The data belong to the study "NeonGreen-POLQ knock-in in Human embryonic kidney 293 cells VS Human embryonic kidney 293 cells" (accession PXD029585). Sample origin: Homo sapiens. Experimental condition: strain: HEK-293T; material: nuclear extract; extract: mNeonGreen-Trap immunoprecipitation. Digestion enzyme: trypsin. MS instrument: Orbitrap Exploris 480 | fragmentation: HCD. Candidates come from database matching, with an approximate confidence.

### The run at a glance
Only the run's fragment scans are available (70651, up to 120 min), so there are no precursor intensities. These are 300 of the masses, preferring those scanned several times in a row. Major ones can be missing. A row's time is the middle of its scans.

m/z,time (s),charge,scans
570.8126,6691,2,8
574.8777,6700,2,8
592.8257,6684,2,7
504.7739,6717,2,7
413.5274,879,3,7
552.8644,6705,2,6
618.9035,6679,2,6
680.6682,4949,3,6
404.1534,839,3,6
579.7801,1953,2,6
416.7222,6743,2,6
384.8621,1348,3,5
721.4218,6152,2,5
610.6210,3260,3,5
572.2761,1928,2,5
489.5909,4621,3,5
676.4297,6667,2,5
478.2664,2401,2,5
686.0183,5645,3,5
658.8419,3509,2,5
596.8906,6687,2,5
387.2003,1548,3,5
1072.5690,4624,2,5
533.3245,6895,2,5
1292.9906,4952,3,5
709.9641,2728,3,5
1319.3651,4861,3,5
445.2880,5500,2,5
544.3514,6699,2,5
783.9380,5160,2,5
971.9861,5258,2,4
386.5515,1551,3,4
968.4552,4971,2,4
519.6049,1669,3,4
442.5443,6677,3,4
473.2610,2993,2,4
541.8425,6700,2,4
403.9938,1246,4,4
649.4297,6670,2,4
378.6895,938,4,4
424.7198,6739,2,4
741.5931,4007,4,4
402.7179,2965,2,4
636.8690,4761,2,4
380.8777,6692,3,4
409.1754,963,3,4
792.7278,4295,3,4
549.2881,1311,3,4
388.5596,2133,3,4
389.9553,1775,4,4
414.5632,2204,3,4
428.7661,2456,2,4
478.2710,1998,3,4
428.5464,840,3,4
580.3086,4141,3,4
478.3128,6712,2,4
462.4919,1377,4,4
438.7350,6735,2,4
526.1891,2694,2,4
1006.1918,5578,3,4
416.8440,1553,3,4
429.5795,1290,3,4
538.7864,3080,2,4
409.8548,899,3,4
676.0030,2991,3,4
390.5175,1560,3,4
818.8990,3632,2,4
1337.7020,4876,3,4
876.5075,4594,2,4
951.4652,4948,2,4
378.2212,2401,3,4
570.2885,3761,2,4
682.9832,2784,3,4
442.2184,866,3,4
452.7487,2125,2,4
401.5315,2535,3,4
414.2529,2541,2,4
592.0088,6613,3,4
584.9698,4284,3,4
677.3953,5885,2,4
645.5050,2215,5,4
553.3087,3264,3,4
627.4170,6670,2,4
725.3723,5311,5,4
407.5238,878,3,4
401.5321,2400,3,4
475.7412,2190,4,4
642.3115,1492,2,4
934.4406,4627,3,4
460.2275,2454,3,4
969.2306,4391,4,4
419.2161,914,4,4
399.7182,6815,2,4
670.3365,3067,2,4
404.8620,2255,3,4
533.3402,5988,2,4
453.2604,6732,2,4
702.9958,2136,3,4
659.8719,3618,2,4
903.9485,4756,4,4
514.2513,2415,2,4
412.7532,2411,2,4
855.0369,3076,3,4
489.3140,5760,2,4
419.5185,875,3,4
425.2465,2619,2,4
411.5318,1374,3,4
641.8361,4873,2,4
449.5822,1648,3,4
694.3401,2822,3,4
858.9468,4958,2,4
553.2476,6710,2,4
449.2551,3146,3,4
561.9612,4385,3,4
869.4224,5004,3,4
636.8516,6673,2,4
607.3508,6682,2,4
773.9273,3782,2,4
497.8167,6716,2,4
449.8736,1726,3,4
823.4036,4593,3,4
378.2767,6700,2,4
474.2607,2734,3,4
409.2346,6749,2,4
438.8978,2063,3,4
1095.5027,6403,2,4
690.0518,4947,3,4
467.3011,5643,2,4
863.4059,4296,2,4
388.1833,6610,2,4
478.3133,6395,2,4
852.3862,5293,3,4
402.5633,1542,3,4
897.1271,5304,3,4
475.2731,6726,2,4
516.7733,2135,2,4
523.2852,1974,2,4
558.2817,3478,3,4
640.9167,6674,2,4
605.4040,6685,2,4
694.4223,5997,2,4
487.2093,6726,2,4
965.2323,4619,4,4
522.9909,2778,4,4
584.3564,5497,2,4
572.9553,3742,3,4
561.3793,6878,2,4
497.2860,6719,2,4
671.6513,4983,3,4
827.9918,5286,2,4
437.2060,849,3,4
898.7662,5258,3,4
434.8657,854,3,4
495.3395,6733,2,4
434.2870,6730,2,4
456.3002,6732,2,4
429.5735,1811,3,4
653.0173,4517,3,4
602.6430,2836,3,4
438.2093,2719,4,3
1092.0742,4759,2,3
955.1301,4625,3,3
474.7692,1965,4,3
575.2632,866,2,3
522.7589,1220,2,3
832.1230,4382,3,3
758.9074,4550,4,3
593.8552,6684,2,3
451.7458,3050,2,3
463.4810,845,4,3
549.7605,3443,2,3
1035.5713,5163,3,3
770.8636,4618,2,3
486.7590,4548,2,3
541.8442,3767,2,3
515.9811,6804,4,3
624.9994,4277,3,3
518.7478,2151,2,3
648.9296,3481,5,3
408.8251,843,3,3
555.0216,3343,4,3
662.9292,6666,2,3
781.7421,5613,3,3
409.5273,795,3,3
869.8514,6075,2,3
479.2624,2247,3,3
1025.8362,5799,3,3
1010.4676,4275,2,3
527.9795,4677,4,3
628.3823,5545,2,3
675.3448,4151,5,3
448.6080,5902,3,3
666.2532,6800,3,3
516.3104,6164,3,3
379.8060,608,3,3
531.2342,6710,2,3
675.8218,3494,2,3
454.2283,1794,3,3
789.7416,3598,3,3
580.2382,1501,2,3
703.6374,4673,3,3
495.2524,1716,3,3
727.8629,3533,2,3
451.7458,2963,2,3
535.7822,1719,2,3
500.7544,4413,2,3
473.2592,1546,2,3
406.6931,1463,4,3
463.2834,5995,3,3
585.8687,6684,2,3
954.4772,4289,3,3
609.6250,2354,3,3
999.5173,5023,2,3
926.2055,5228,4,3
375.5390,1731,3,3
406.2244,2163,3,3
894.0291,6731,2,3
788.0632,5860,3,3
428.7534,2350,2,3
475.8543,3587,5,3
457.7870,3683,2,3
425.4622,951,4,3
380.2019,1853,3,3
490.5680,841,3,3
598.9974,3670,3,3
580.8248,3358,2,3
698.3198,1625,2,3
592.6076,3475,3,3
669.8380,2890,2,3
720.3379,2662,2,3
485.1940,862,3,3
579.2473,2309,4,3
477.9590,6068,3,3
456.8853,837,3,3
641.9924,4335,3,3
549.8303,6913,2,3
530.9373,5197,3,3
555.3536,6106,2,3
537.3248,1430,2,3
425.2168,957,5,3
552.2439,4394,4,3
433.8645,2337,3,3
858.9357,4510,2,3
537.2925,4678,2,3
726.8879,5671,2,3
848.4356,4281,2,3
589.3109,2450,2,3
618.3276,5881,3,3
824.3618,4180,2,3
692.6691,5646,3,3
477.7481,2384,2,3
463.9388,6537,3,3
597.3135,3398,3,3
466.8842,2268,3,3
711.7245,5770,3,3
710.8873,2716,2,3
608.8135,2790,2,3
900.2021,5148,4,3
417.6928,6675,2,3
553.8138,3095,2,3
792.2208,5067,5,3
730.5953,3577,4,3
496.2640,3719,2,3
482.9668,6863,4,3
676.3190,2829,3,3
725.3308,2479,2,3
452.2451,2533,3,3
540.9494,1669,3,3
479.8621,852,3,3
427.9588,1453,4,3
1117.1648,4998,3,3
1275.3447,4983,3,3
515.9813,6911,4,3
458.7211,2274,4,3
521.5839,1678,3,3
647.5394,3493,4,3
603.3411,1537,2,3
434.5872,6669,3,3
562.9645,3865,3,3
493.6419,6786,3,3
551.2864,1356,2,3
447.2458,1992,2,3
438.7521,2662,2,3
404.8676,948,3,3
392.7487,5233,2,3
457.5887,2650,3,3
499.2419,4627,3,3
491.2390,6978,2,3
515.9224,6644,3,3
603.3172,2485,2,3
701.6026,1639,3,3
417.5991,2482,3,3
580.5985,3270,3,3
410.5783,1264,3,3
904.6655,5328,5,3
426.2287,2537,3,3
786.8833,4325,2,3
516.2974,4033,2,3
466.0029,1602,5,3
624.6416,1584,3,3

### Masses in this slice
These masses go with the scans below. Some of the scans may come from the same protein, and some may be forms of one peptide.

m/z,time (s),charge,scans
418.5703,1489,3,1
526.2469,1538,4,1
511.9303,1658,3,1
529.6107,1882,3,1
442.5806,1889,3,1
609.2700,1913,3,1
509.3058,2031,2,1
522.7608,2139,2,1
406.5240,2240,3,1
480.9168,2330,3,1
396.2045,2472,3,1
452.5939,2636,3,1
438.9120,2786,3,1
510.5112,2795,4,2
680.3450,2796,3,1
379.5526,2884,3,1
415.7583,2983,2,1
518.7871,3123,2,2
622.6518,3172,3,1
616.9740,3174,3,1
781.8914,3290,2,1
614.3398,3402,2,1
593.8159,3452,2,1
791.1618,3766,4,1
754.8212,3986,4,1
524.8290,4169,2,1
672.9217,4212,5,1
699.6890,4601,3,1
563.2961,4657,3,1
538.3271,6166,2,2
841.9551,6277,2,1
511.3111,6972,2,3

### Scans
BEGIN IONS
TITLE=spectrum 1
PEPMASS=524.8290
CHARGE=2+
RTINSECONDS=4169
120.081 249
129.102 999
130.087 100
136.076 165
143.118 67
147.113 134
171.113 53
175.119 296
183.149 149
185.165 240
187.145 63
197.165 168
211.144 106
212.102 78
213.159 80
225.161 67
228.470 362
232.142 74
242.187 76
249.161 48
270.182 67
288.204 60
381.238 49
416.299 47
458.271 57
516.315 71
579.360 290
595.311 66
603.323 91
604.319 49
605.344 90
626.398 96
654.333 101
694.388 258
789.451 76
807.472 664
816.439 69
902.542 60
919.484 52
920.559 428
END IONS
Candidate sequences:
- KIIYRDLK (confidence 0.99)
From: Serine/threonine-protein kinase N3 (PKN3, Q6P5Z2)
Fragment matches:
129.102  y1-H2O
130.087  y1-NH3
136.076  immonium Y
147.113  y1
225.161  b2-NH3
242.187  b2
516.315  parent-NH3^2
694.388  y5
789.451  b6
807.472  y6
902.542  b7
920.559  y7

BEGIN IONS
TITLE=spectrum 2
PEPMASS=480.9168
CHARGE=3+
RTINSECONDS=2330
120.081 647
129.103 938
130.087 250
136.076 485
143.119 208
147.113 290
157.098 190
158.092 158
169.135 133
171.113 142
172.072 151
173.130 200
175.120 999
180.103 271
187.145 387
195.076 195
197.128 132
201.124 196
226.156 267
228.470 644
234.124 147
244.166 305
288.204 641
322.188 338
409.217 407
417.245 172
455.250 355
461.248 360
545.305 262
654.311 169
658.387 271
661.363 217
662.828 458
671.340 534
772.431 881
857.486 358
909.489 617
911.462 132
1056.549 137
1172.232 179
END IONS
Candidate sequences:
- VGNNFHNLQEIR (confidence 0.99)
From: Anaphase-promoting complex subunit 10 (ANAPC10, Q9UM13)
Fragment matches:
120.081  immonium F
129.103  a2
157.098  b2
158.092  y1-NH3
172.072  internal GN
175.120  y1
288.204  y2
417.245  y3
455.250  y7^2
545.305  y4
658.387  y5
662.828  y11-NH3^2
671.340  y11^2
772.431  y6
909.489  y7
1056.549  y8

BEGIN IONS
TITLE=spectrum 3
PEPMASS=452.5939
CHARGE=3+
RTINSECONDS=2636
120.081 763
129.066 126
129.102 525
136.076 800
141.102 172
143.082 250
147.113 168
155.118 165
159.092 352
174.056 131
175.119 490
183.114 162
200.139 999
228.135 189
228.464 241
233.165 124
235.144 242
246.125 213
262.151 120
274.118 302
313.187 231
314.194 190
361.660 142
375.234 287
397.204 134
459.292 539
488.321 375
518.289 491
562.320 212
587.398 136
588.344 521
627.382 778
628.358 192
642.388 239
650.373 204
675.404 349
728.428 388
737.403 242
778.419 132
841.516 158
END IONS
Candidate sequences:
- AAVSWLTPAPSKK (confidence 0.99)
From: Interferon-stimulated 20 kDa exonuclease-like 2 (ISG20L2, Q9H9L3)
Fragment matches:
129.102  y1-H2O
143.082  b2
147.113  y1
159.092  immonium W
313.187  internal PSK
314.194  y6^2
459.292  y4
627.382  y6
728.428  y7
841.516  y8

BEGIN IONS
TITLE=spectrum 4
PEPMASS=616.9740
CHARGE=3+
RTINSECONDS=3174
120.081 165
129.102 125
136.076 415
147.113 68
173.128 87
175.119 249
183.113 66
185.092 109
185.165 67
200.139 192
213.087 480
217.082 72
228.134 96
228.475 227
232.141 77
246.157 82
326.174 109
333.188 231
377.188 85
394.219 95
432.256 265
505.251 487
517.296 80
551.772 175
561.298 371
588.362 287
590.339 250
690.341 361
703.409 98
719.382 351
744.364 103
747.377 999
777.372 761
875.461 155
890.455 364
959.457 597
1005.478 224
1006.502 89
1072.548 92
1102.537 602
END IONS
Candidate sequences:
- RGYQLEPDLSEEVSAR (confidence 0.99)
From: Sentrin-specific protease 2 (SENP2, Q9HC62)
Fragment matches:
136.076  immonium Y
175.119  y1
185.092  internal PD-CO
213.087  internal PD
217.082  internal SE
246.157  y2
333.188  y3
432.256  y4
505.251  b4
551.772  y10^2
561.298  y5
690.341  y6
719.382  a6
747.377  b6
777.372  y7
890.455  y8
959.457  b8
1005.478  y9
1072.548  b9
1102.537  y10

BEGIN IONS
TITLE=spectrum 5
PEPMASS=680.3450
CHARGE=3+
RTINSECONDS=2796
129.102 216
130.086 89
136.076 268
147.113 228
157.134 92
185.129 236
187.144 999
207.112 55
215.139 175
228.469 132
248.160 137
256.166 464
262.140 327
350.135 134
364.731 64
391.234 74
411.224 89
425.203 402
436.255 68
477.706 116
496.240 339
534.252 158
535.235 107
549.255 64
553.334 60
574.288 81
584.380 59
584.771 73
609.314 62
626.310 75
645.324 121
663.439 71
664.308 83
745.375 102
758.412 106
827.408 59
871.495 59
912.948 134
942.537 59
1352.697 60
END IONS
Candidate sequences:
- TITAYHESGHAIIAYYTK (confidence 0.99)
From: ATP-dependent zinc metalloprotease YME1L1 (YME1L1, Q96TA2)
Fragment matches:
129.102  y1-H2O
130.086  y1-NH3
136.076  immonium Y
147.113  y1
157.134  internal AI-CO
185.129  internal AI
187.144  a2
215.139  b2
248.160  y2
411.224  y3
436.255  y7^2
549.255  b10^2
574.288  y4
584.771  b11^2
645.324  y5
745.375  y13^2
758.412  y6
871.495  y7
912.948  y16^2
942.537  y8
1352.697  y12

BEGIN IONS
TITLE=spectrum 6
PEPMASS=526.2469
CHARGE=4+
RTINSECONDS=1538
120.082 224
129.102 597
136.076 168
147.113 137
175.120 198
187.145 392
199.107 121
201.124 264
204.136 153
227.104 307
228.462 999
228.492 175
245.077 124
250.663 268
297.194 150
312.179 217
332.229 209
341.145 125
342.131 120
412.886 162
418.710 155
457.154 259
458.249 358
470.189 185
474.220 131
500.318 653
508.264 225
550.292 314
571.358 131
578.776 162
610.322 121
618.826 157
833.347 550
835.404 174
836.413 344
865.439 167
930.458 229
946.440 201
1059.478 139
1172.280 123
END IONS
Candidate sequences:
- LPEHPEGGEPEDDEAPAKGK (confidence 0.90)
From: Cell growth-regulating nucleolar protein (LYAR, Q9NX58)
Fragment matches:
129.102  y1-H2O
147.113  y1
204.136  y2
250.663  y5^2
297.194  internal PAK
332.229  y3
341.145  internal PEGG
342.131  internal PED
457.154  internal PEDD
470.189  internal PEGGE
500.318  y5
571.358  y6
578.776  y11^2
930.458  y9
946.440  b9
1059.478  y10

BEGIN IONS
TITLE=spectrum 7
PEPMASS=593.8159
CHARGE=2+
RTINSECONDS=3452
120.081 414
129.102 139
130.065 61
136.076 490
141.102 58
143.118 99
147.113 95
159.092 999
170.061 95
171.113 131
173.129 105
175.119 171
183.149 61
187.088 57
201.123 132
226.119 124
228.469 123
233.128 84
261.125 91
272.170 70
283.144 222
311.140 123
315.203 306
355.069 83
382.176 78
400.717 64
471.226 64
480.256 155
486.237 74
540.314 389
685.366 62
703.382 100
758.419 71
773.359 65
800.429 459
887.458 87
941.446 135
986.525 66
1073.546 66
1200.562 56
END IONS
Candidate sequences:
- ISWPYPQPAK (confidence 0.99)
From: Guanine nucleotide-binding protein-like 3-like protein (GNL3L, Q9NVN8)
Fragment matches:
129.102  y1-H2O
136.076  immonium Y
147.113  y1
159.092  immonium W
173.129  a2
201.123  b2
226.119  internal PQ
233.128  internal PY-CO
261.125  internal PY
315.203  y3
400.717  y7^2
486.237  internal PYPQ
540.314  y5
703.382  y6
800.429  y7
1073.546  y9

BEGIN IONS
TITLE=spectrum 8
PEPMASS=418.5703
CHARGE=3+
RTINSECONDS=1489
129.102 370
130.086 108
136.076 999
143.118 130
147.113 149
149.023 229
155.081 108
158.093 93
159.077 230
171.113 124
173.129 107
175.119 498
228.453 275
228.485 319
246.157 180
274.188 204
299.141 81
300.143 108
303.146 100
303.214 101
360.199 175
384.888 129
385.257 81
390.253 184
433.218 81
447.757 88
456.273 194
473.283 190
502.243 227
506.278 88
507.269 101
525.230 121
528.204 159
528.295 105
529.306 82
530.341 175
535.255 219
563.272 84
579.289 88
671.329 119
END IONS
Candidate sequences:
- TPGSPGNLQVRK (confidence 0.90)
From: Glutaminyl-peptide cyclotransferase-like protein (QPCTL, Q9NXS2)
Fragment matches:
129.102  y1-H2O
130.086  y1-NH3
147.113  y1
171.113  a2
303.214  y2
384.888  y11^3
385.257  y3-NH3
447.757  y8-NH3^2
456.273  y8^2
528.295  y10^2
530.341  y4

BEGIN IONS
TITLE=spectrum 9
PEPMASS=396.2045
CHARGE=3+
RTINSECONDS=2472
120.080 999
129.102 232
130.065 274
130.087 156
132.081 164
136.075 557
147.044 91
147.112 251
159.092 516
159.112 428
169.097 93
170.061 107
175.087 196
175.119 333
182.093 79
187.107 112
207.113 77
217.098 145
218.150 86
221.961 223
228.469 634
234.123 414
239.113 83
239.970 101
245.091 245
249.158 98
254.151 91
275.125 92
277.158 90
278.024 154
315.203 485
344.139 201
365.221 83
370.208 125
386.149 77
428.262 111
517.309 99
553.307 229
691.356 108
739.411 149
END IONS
Candidate sequences:
- NFWSVTHPAK (confidence 0.99)
From: Ubiquitin carboxyl-terminal hydrolase 36 (USP36, Q9P275)
Fragment matches:
120.080  immonium F
129.102  y1-H2O
130.087  y1-NH3
147.112  y1
159.092  immonium W
159.112  internal SV-CO
169.097  internal PA
187.107  internal SV
218.150  y2
234.123  a2
239.113  internal TH
245.091  b2-NH3
277.158  y5^2
315.203  y3
370.208  y7^2
553.307  y5
739.411  y7

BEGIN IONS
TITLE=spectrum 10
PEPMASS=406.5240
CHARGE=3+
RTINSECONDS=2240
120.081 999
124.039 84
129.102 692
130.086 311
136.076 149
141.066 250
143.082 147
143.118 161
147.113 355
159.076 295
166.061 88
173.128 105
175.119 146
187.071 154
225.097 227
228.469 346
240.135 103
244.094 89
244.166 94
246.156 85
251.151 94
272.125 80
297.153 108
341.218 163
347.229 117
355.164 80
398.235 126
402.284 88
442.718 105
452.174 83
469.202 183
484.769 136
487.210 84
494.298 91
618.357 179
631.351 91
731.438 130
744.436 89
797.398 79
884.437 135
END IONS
Candidate sequences:
- GEFSDFHGPPK (confidence 0.99)
From: Nucleolar protein 8 (NOL8, Q76FK4)
Fragment matches:
120.081  immonium F
129.102  y1-H2O
130.086  y1-NH3
147.113  y1
159.076  a2
187.071  b2
244.166  y2
341.218  y3
398.235  y4
442.718  y8^2
797.398  y7
884.437  y8

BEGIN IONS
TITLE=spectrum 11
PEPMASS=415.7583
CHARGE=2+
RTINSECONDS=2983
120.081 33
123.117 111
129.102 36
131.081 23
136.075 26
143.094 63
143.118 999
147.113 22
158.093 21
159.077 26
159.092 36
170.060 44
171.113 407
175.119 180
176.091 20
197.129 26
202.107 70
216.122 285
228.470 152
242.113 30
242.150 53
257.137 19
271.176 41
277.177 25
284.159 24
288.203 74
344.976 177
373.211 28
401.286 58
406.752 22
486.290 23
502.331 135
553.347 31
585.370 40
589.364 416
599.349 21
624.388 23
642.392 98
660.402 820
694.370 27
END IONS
Candidate sequences:
- GLASTLLR (confidence 0.99)
From: Mitochondrial basic amino acids transporter (SLC25A29, Q8N8R3)
Fragment matches:
131.081  internal AS-CO
143.118  a2
158.093  y1-NH3
159.077  internal AS
171.113  b2
175.119  y1
242.150  b3
271.176  y2-NH3
288.203  y2
373.211  internal LAST
401.286  y3
406.752  parent-H2O^2
502.331  y4
589.364  y5
642.392  y6-H2O
660.402  y6

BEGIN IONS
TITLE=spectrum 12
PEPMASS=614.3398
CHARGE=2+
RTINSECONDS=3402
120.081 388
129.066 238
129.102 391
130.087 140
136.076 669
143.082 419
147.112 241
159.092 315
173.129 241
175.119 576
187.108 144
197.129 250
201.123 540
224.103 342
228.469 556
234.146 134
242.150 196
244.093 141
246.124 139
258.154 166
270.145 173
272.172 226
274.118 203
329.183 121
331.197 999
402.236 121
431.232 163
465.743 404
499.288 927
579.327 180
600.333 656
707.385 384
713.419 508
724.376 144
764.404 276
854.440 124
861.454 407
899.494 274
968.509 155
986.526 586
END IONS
Compared with scan 3, the neutral mass is about 128.09 Da lighter. Recurring here: scan 3's b2 and y1. Shifted by that mass: scan 3's y4 to 331.197 (y3 here), y6 to 499.288 (y5 here), y7 to 600.333 (y6 here), y8 to 713.419 (y7 here).
Candidate sequences:
- AAVSWLTPAPSK (confidence 0.99)
From: Interferon-stimulated 20 kDa exonuclease-like 2 (ISG20L2, Q9H9L3)
Fragment matches:
129.102  y1-H2O
130.087  y1-NH3
143.082  b2
147.112  y1
159.092  immonium W
187.108  internal VS
234.146  y2
242.150  b3
246.124  internal SW-CO
270.145  internal TPA
274.118  internal SW
329.183  b4
331.197  y3
402.236  y4
499.288  y5
600.333  y6
713.419  y7
899.494  y8
968.509  y9-H2O
986.526  y9

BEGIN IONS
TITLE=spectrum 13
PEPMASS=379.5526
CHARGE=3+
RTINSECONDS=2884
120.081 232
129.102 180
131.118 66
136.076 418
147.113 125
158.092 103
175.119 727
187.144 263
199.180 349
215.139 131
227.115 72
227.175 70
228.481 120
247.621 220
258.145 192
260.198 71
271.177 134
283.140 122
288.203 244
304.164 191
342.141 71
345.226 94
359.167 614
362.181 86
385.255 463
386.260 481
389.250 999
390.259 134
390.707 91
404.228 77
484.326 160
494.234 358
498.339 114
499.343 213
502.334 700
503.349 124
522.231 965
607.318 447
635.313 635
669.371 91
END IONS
Candidate sequences:
- SRDYLLTLR (confidence 0.99)
From: Transmembrane protein 39B (TMEM39B, Q9GZU3)
Fragment matches:
136.076  immonium Y
158.092  y1-NH3
175.119  y1
187.144  internal LT-CO
199.180  internal LL-CO
215.139  internal LT
227.115  b2-NH3
227.175  internal LL
271.177  y2-NH3
288.203  y2
342.141  b3-NH3
359.167  b3
389.250  y3
484.326  y4-H2O
494.234  a4
502.334  y4
522.231  b4
607.318  a5
635.313  b5

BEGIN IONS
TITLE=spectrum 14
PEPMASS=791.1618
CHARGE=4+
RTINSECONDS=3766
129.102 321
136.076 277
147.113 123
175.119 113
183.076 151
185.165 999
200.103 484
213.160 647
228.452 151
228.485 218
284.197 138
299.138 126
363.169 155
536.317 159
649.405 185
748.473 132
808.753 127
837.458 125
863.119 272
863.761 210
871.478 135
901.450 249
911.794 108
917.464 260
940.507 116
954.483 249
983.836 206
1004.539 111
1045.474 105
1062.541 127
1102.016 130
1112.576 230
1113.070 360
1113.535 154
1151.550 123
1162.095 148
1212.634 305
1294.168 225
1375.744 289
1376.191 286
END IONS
Candidate sequences:
- VLAQYYTVTDEHHRSEEELLVIFNKK (confidence 0.99)
From: Cell growth-regulating nucleolar protein (LYAR, Q9NX58)
Fragment matches:
129.102  y1-H2O
136.076  immonium Y
147.113  y1
185.165  a2
200.103  internal AQ
213.160  b2
284.197  b3
363.169  internal AQY
536.317  y4
649.405  y5
748.473  y6
808.753  y20^3
863.119  y21^3
871.478  y14^2
917.464  y22^3
983.836  y24^3
1004.539  y16^2
1112.576  y18^2
1113.070  y18^2 iso1
1162.095  y19^2
1212.634  y20^2
1294.168  y21^2

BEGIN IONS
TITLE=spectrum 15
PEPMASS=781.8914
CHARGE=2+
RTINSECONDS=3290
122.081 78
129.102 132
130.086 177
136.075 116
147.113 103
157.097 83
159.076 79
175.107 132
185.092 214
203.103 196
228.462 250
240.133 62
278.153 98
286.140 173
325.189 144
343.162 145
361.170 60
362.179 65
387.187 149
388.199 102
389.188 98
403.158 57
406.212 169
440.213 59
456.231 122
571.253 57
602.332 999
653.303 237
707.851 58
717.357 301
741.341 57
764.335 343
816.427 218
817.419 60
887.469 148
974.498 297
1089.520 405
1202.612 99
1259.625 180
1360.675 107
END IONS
Candidate sequences:
- TTTGLDSAVDPVQMK (confidence 0.99)
From: ATP-dependent zinc metalloprotease YME1L1 (YME1L1, Q96TA2)
Fragment matches:
129.102  y1-H2O
130.086  y1-NH3
147.113  y1
159.076  internal TG
175.107  a2
185.092  b2-H2O
203.103  b2
278.153  y2
286.140  b3-H2O
325.189  internal PVQ
343.162  b4-H2O
361.170  b4
387.187  internal TGLD
388.199  y3-H2O
389.188  y3-NH3
406.212  y3
440.213  internal DPVQ
602.332  y5
717.357  y6
816.427  y7
887.469  y8
974.498  y9
1089.520  y10
1202.612  y11
1259.625  y12
1360.675  y13

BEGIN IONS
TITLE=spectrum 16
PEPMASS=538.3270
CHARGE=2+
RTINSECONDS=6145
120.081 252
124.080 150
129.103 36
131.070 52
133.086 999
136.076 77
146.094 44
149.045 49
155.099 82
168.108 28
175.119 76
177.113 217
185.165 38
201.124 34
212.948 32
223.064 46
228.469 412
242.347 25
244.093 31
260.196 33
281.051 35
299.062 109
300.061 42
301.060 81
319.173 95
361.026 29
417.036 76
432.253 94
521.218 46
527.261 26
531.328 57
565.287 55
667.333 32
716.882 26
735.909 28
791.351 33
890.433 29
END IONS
Candidate sequences: not identified

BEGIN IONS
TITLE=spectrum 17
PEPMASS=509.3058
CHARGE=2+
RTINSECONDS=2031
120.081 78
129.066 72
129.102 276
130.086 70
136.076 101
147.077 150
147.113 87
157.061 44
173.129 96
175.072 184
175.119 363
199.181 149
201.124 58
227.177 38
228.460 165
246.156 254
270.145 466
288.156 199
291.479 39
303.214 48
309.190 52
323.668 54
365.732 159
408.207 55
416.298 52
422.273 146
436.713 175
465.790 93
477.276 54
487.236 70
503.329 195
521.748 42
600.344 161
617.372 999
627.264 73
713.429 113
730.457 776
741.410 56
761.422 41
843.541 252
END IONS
Candidate sequences:
- SSLINSLKR (confidence 0.99)
From: Guanine nucleotide-binding protein-like 3-like protein (GNL3L, Q9NVN8)
Fragment matches:
147.077  a2
157.061  b2-H2O
173.129  internal SL-CO
175.072  b2
175.119  y1
199.181  internal LI-CO
201.124  internal SL
227.177  internal LI
270.145  b3-H2O
288.156  b3
303.214  y2
309.190  y5^2
365.732  y6^2
416.298  y3
422.273  y7^2
465.790  y8^2
503.329  y4
600.344  y5-NH3
617.372  y5
713.429  y6-NH3
730.457  y6
843.541  y7

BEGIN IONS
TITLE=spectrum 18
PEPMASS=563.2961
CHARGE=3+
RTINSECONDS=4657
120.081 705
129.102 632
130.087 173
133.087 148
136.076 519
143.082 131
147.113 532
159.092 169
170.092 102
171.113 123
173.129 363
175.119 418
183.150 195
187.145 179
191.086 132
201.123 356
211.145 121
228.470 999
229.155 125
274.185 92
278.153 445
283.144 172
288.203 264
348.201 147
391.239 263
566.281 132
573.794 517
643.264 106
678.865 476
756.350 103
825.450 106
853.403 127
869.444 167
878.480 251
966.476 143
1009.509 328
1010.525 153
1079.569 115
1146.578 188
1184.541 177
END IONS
Candidate sequences:
- ISMPLHMSTWIIMK (confidence 0.99)
From: Mitochondrial glutathione transporter SLC25A40 (SLC25A40, Q8TBP6)
Fragment matches:
129.102  y1-H2O
130.087  y1-NH3
147.113  y1
159.092  immonium W
173.129  a2
183.150  internal PL-CO
201.123  b2
211.145  internal PL
278.153  y2
348.201  internal PLH
391.239  y3
573.794  y9^2
678.865  y11^2
878.480  y7
1146.578  y9

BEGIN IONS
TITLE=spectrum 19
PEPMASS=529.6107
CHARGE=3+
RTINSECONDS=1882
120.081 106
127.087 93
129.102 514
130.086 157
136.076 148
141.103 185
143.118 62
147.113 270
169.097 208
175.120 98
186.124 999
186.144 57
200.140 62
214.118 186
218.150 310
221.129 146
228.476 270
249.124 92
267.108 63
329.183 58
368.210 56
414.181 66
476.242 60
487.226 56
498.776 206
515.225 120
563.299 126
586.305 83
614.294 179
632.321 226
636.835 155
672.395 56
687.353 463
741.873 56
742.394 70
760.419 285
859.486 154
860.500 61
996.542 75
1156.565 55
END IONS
Candidate sequences:
- NVTFEHVKGVEEAK (confidence 0.99)
From: ATP-dependent zinc metalloprotease YME1L1 (YME1L1, Q96TA2)
Fragment matches:
120.081  immonium F
129.102  y1-H2O
130.086  y1-NH3
147.113  y1
186.124  a2
200.140  y2-H2O
214.118  b2
218.150  y2
221.129  internal TF-CO
249.124  internal TF
267.108  internal EH
329.183  y3-H2O
476.242  y4
498.776  y9^2
515.225  internal TFEH
563.299  y10^2
632.321  y6
636.835  y11^2
687.353  y12^2
760.419  y7
859.486  y8
996.542  y9

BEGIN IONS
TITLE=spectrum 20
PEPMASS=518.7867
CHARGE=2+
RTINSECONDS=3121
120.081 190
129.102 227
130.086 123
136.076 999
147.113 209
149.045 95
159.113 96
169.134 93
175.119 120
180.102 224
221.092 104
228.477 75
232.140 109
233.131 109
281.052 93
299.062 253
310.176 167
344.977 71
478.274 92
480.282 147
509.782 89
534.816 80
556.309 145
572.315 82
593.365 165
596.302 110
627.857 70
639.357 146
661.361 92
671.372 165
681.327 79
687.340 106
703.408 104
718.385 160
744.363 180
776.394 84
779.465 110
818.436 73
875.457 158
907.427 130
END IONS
Candidate sequences:
- QESVLGLYK (confidence 0.99)
From: Mitochondrial basic amino acids transporter (SLC25A29, Q8N8R3)
Fragment matches:
129.102  y1-H2O
130.086  y1-NH3
136.076  immonium Y
147.113  y1
310.176  y2
480.282  y4
509.782  parent-H2O^2
593.365  y5
596.302  b6-H2O
779.465  y7

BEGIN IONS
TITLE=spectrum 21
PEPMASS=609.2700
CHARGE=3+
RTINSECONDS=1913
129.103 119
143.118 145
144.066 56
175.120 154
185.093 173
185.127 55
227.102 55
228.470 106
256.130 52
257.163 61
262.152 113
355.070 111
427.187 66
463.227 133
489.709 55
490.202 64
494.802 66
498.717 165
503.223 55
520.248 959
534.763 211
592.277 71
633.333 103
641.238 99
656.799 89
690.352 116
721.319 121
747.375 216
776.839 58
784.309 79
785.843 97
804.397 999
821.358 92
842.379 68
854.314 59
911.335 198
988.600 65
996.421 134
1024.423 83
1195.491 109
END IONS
Candidate sequences:
- (+42.01)-AAAEEEDGGPEGPNRER (confidence 0.90)
From: E3 ubiquitin-protein ligase RNF5 (RNF5, Q99942)
Fragment matches:
175.120  y1
185.093  b2
256.130  b3
534.763  y10^2
592.277  y11^2
656.799  y12^2
721.319  y13^2
776.839  y14-H2O^2
785.843  y14^2
821.358  y15^2
854.314  b9-H2O

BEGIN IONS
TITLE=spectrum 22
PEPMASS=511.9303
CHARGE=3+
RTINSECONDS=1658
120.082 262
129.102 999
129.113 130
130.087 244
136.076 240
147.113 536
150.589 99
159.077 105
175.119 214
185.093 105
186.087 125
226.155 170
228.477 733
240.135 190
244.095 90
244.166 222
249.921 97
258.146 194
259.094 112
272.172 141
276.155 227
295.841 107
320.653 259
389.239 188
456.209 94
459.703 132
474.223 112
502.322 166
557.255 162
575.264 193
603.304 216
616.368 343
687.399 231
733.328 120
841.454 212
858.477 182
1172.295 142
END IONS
Candidate sequences:
- KEESTTGNANLLEK (confidence 0.99)
From: Nucleolar protein 8 (NOL8, Q76FK4)
Fragment matches:
129.102  y1-H2O
130.087  y1-NH3
147.113  y1
159.077  internal TG
185.093  b3-H2O^2
186.087  internal NA
240.135  b2-H2O
258.146  b2
259.094  internal EE
276.155  y2
389.239  y3
456.209  b4-H2O
459.703  b9^2
474.223  b4
502.322  y4
557.255  b5-H2O
575.264  b5
616.368  y5
687.399  y6
733.328  b7
841.454  y8-NH3
858.477  y8

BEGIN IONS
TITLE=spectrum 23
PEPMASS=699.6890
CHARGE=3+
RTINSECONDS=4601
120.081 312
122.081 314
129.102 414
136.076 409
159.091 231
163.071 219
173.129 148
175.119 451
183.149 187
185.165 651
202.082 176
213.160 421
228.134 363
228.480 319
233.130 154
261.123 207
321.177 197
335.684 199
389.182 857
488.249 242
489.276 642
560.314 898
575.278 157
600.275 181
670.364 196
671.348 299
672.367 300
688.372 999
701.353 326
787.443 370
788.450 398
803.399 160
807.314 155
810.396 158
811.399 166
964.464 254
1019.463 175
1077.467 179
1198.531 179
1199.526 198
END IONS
Candidate sequences: none found

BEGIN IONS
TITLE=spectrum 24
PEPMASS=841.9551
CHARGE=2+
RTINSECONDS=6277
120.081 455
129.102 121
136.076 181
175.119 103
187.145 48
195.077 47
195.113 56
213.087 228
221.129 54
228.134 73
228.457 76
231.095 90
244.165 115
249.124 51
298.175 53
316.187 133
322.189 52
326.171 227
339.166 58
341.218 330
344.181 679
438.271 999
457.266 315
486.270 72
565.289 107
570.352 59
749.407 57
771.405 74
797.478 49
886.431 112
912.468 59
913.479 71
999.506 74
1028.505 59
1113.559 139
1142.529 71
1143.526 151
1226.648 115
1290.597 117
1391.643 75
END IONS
Candidate sequences:
- (+42.01)-STLLLNLDFGEPPPK (confidence 0.99)
From: Interferon-stimulated 20 kDa exonuclease-like 2 (ISG20L2, Q9H9L3)
Fragment matches:
120.081  immonium F
129.102  y1-H2O
195.113  internal PP
213.087  b2-H2O
228.134  internal LN
231.095  b2
244.165  y2
316.187  a3
326.171  b3-H2O
341.218  y3
344.181  b3
438.271  y4
457.266  b4
570.352  b5
771.405  y7
797.478  b7
886.431  y8
999.506  y9
1113.559  y10
1226.648  y11

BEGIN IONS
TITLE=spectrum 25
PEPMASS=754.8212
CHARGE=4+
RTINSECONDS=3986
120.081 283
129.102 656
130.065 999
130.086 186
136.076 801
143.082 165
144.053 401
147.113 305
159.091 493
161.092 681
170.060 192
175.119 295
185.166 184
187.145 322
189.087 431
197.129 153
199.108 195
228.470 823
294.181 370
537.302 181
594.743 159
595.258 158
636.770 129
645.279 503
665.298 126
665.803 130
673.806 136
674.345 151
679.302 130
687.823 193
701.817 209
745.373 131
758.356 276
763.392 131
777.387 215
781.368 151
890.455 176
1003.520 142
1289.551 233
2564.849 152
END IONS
Candidate sequences: none found

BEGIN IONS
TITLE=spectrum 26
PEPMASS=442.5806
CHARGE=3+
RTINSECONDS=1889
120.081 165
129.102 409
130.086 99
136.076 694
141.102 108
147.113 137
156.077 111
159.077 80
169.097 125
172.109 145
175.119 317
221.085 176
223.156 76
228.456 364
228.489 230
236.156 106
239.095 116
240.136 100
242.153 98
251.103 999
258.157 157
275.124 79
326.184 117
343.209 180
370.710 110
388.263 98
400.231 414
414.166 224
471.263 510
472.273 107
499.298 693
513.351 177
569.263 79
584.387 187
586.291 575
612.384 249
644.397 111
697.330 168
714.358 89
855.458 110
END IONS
Candidate sequences:
- TRLQLQDAGPAR (confidence 0.99)
From: Mitochondrial basic amino acids transporter (SLC25A29, Q8N8R3)
Fragment matches:
141.102  internal PA-CO
169.097  internal PA
172.109  y3^2
175.119  y1
258.157  b2
326.184  y3-NH3
343.209  y3
400.231  y4
471.263  y5
499.298  b4
569.263  y6-NH3
584.387  a5
586.291  y6
612.384  b5
697.330  y7-NH3
714.358  y7
855.458  b7

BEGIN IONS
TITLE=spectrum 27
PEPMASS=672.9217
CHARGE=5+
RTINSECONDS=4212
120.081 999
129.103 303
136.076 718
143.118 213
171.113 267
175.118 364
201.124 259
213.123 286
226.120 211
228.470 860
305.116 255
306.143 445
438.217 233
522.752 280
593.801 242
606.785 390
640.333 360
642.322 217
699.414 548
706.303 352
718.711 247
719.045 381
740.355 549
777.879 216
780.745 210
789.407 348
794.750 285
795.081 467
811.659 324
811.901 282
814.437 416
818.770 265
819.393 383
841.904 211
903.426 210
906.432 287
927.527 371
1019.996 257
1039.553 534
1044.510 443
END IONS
Candidate sequences:
- RQEEFEHKEEVLQELNMFPQLDDEATR (confidence 0.90)
From: Guanine nucleotide-binding protein-like 3-like protein (GNL3L, Q9NVN8)
Fragment matches:
120.081  immonium F
175.118  y1
522.752  y9^2
642.322  b15^3
706.303  y6
777.879  b12^2
819.393  y7
841.904  b13^2
906.432  b14^2
1019.996  b16^2
1044.510  y9

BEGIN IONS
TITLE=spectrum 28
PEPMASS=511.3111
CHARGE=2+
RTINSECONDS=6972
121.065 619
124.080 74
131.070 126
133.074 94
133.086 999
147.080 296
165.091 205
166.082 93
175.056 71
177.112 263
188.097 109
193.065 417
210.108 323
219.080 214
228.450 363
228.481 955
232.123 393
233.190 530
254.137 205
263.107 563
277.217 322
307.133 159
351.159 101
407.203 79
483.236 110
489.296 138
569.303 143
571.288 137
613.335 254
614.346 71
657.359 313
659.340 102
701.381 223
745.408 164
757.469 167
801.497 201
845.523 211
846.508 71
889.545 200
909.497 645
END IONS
Candidate sequences: no peptide assigned

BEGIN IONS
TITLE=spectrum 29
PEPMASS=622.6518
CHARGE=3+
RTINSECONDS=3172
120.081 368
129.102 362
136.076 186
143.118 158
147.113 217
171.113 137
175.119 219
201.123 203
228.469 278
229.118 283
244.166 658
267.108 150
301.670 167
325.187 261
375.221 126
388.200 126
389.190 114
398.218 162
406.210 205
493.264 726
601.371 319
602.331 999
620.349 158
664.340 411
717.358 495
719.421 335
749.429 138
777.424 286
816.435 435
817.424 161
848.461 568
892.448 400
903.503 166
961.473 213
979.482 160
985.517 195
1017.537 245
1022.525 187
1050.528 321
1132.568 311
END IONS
Compared with scan 15, the neutral mass is about 303.17 Da heavier. The peaks in common include scan 15's y1, y3, y5 and y6. Moved by the same mass: scan 15's b4 to 664.340 (b6 here).
Candidate sequences:
- FRTTTGLDSAVDPVQMK (confidence 0.99)
From: ATP-dependent zinc metalloprotease YME1L1 (YME1L1, Q96TA2)
Fragment matches:
120.081  immonium F
129.102  y1-H2O
143.118  internal GL-CO
147.113  y1
171.113  internal GL
201.123  internal LD-CO
229.118  internal LD
301.670  y5^2
325.187  internal PVQ
388.200  b3-NH3
406.210  y3
602.331  y5
664.340  b6
717.358  y6
749.429  a7
777.424  b7
892.448  b8
961.473  b9-H2O
979.482  b9
1022.525  a10
1050.528  b10
1132.568  b11-NH3

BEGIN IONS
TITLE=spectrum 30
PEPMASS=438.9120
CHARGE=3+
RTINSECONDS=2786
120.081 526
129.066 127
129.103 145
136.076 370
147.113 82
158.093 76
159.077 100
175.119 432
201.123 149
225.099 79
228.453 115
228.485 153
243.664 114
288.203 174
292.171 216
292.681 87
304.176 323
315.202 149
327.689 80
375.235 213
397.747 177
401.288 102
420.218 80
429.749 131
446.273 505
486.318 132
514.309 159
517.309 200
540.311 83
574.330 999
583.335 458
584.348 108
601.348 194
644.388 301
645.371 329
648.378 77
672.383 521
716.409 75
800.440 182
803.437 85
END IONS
Candidate sequences:
- KISWPYPQPAK (confidence 0.45)
- none of these (confidence 0.55)
From: Guanine nucleotide-binding protein-like 3-like protein (GNL3L, Q9NVN8), if the peptide is right
Fragment matches:
129.103  y1-H2O
136.076  immonium Y
147.113  y1
201.123  y2-NH3
315.202  y3
540.311  y5
800.440  y7

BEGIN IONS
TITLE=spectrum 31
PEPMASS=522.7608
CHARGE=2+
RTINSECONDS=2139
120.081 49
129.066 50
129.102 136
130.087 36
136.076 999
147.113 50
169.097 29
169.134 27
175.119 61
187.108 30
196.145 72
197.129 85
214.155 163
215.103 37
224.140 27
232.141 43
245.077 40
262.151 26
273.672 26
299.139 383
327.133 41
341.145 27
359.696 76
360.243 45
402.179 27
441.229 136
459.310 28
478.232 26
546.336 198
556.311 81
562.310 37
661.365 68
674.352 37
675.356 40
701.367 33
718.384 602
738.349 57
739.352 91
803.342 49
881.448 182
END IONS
Candidate sequences:
- YYFVEAPR (confidence 0.70)
- none of these (confidence 0.30)
From: Proline-rich basic protein 1 (PROB1, E7EW31), if the peptide is right
Fragment matches:
120.081  immonium F
136.076  immonium Y
169.097  internal AP
175.119  y1
299.139  a2
327.133  b2
359.696  y6^2
441.229  y7^2
701.367  y6-NH3
718.384  y6
881.448  y7

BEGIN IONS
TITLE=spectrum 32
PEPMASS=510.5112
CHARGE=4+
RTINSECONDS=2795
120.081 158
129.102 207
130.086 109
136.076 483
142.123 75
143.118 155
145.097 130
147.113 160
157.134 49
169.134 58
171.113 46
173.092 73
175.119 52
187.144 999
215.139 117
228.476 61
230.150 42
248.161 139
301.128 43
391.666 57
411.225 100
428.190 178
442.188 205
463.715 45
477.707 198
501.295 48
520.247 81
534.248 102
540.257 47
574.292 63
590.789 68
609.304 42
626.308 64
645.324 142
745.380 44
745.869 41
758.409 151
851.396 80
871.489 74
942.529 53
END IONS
Same neutral mass as scan 5, at another charge and at about the same time. The peaks in common include scan 5's y2, y3, y4, y5, y6, y7, y8 and y13^2.
Candidate sequences:
- TITAYHESGHAIIAYYTK (confidence 0.99)
From: ATP-dependent zinc metalloprotease YME1L1 (YME1L1, Q96TA2)
Fragment matches:
129.102  y1-H2O
130.086  y1-NH3
136.076  immonium Y
145.097  internal TA-CO
147.113  y1
173.092  internal TA
187.144  a2
215.139  b2
230.150  y2-H2O
248.161  y2
301.128  internal YH
411.225  y3
574.292  y4
645.324  y5
745.380  y13^2
758.409  y6
871.489  y7
942.529  y8

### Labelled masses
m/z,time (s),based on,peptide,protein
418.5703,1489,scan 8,TPGSPGNLQVRK,QPCTL
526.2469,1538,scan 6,LPEHPEGGEPEDDEAPAKGK,LYAR
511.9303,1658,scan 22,KEESTTGNANLLEK,NOL8
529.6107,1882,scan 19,NVTFEHVKGVEEAK,YME1L1
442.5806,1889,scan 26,TRLQLQDAGPAR,SLC25A29
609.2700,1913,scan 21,(+42.01)-AAAEEEDGGPEGPNRER,RNF5
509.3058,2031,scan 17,SSLINSLKR,GNL3L
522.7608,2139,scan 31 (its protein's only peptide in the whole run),YYFVEAPR (uncertain),"PROB1, if the peptide is right (rests on one peptide)"
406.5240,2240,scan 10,GEFSDFHGPPK,NOL8
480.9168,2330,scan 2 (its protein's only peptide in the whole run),VGNNFHNLQEIR,ANAPC10 (rests on one peptide)
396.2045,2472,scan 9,NFWSVTHPAK,USP36
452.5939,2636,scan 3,AAVSWLTPAPSKK,ISG20L2
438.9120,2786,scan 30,KISWPYPQPAK (only a guess),"GNL3L, if the peptide is right"
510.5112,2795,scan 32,TITAYHESGHAIIAYYTK,YME1L1
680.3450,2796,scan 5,TITAYHESGHAIIAYYTK,YME1L1
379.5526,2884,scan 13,SRDYLLTLR,TMEM39B
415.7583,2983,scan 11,GLASTLLR,SLC25A29
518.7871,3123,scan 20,QESVLGLYK,SLC25A29
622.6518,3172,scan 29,FRTTTGLDSAVDPVQMK,YME1L1
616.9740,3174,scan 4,RGYQLEPDLSEEVSAR,SENP2
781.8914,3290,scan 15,TTTGLDSAVDPVQMK,YME1L1
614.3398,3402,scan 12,AAVSWLTPAPSK,ISG20L2
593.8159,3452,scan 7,ISWPYPQPAK,GNL3L
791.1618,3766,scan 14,VLAQYYTVTDEHHRSEEELLVIFNKK,LYAR
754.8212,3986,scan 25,unknown,-
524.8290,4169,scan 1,KIIYRDLK,PKN3
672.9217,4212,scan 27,RQEEFEHKEEVLQELNMFPQLDDEATR,GNL3L
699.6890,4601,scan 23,unknown,-
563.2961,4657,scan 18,ISMPLHMSTWIIMK,SLC25A40
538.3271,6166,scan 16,"likely an ethoxylated polymer, in a series with steps of C2H4O",-
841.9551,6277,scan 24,(+42.01)-STLLLNLDFGEPPPK,ISG20L2
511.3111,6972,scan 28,unknown,-

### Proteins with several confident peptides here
- Scans 3, 12 and 24: 3 peptides of Interferon-stimulated 20 kDa exonuclease-like 2 (ISG20L2, Q9H9L3). These scans cover residues 2-16 and 96-108 of its 353 residues.
- Scans 5, 15, 19, 29 and 32: 4 peptides of ATP-dependent zinc metalloprotease YME1L1 (YME1L1, Q96TA2). These scans cover residues 318-348 and 594-611 of its 773 residues.
- Scans 6 and 14: 2 peptides of Cell growth-regulating nucleolar protein (LYAR, Q9NX58). These scans cover residues 289-308 and 336-361 of its 379 residues.
- Scans 7, 17 and 27: 3 peptides of Guanine nucleotide-binding protein-like 3-like protein (GNL3L, Q9NVN8). These scans cover residues 21-30, 95-121 and 266-274 of its 582 residues. Scan 30 may belong here too.
- Scans 10 and 22: 2 peptides of Nucleolar protein 8 (NOL8, Q76FK4). These scans cover residues 106-119 and 208-218 of its 1167 residues.
- Scans 11, 20 and 26: 3 peptides of Mitochondrial basic amino acids transporter (SLC25A29, Q8N8R3). These scans cover residues 52-60, 118-129 and 250-257 of its 303 residues.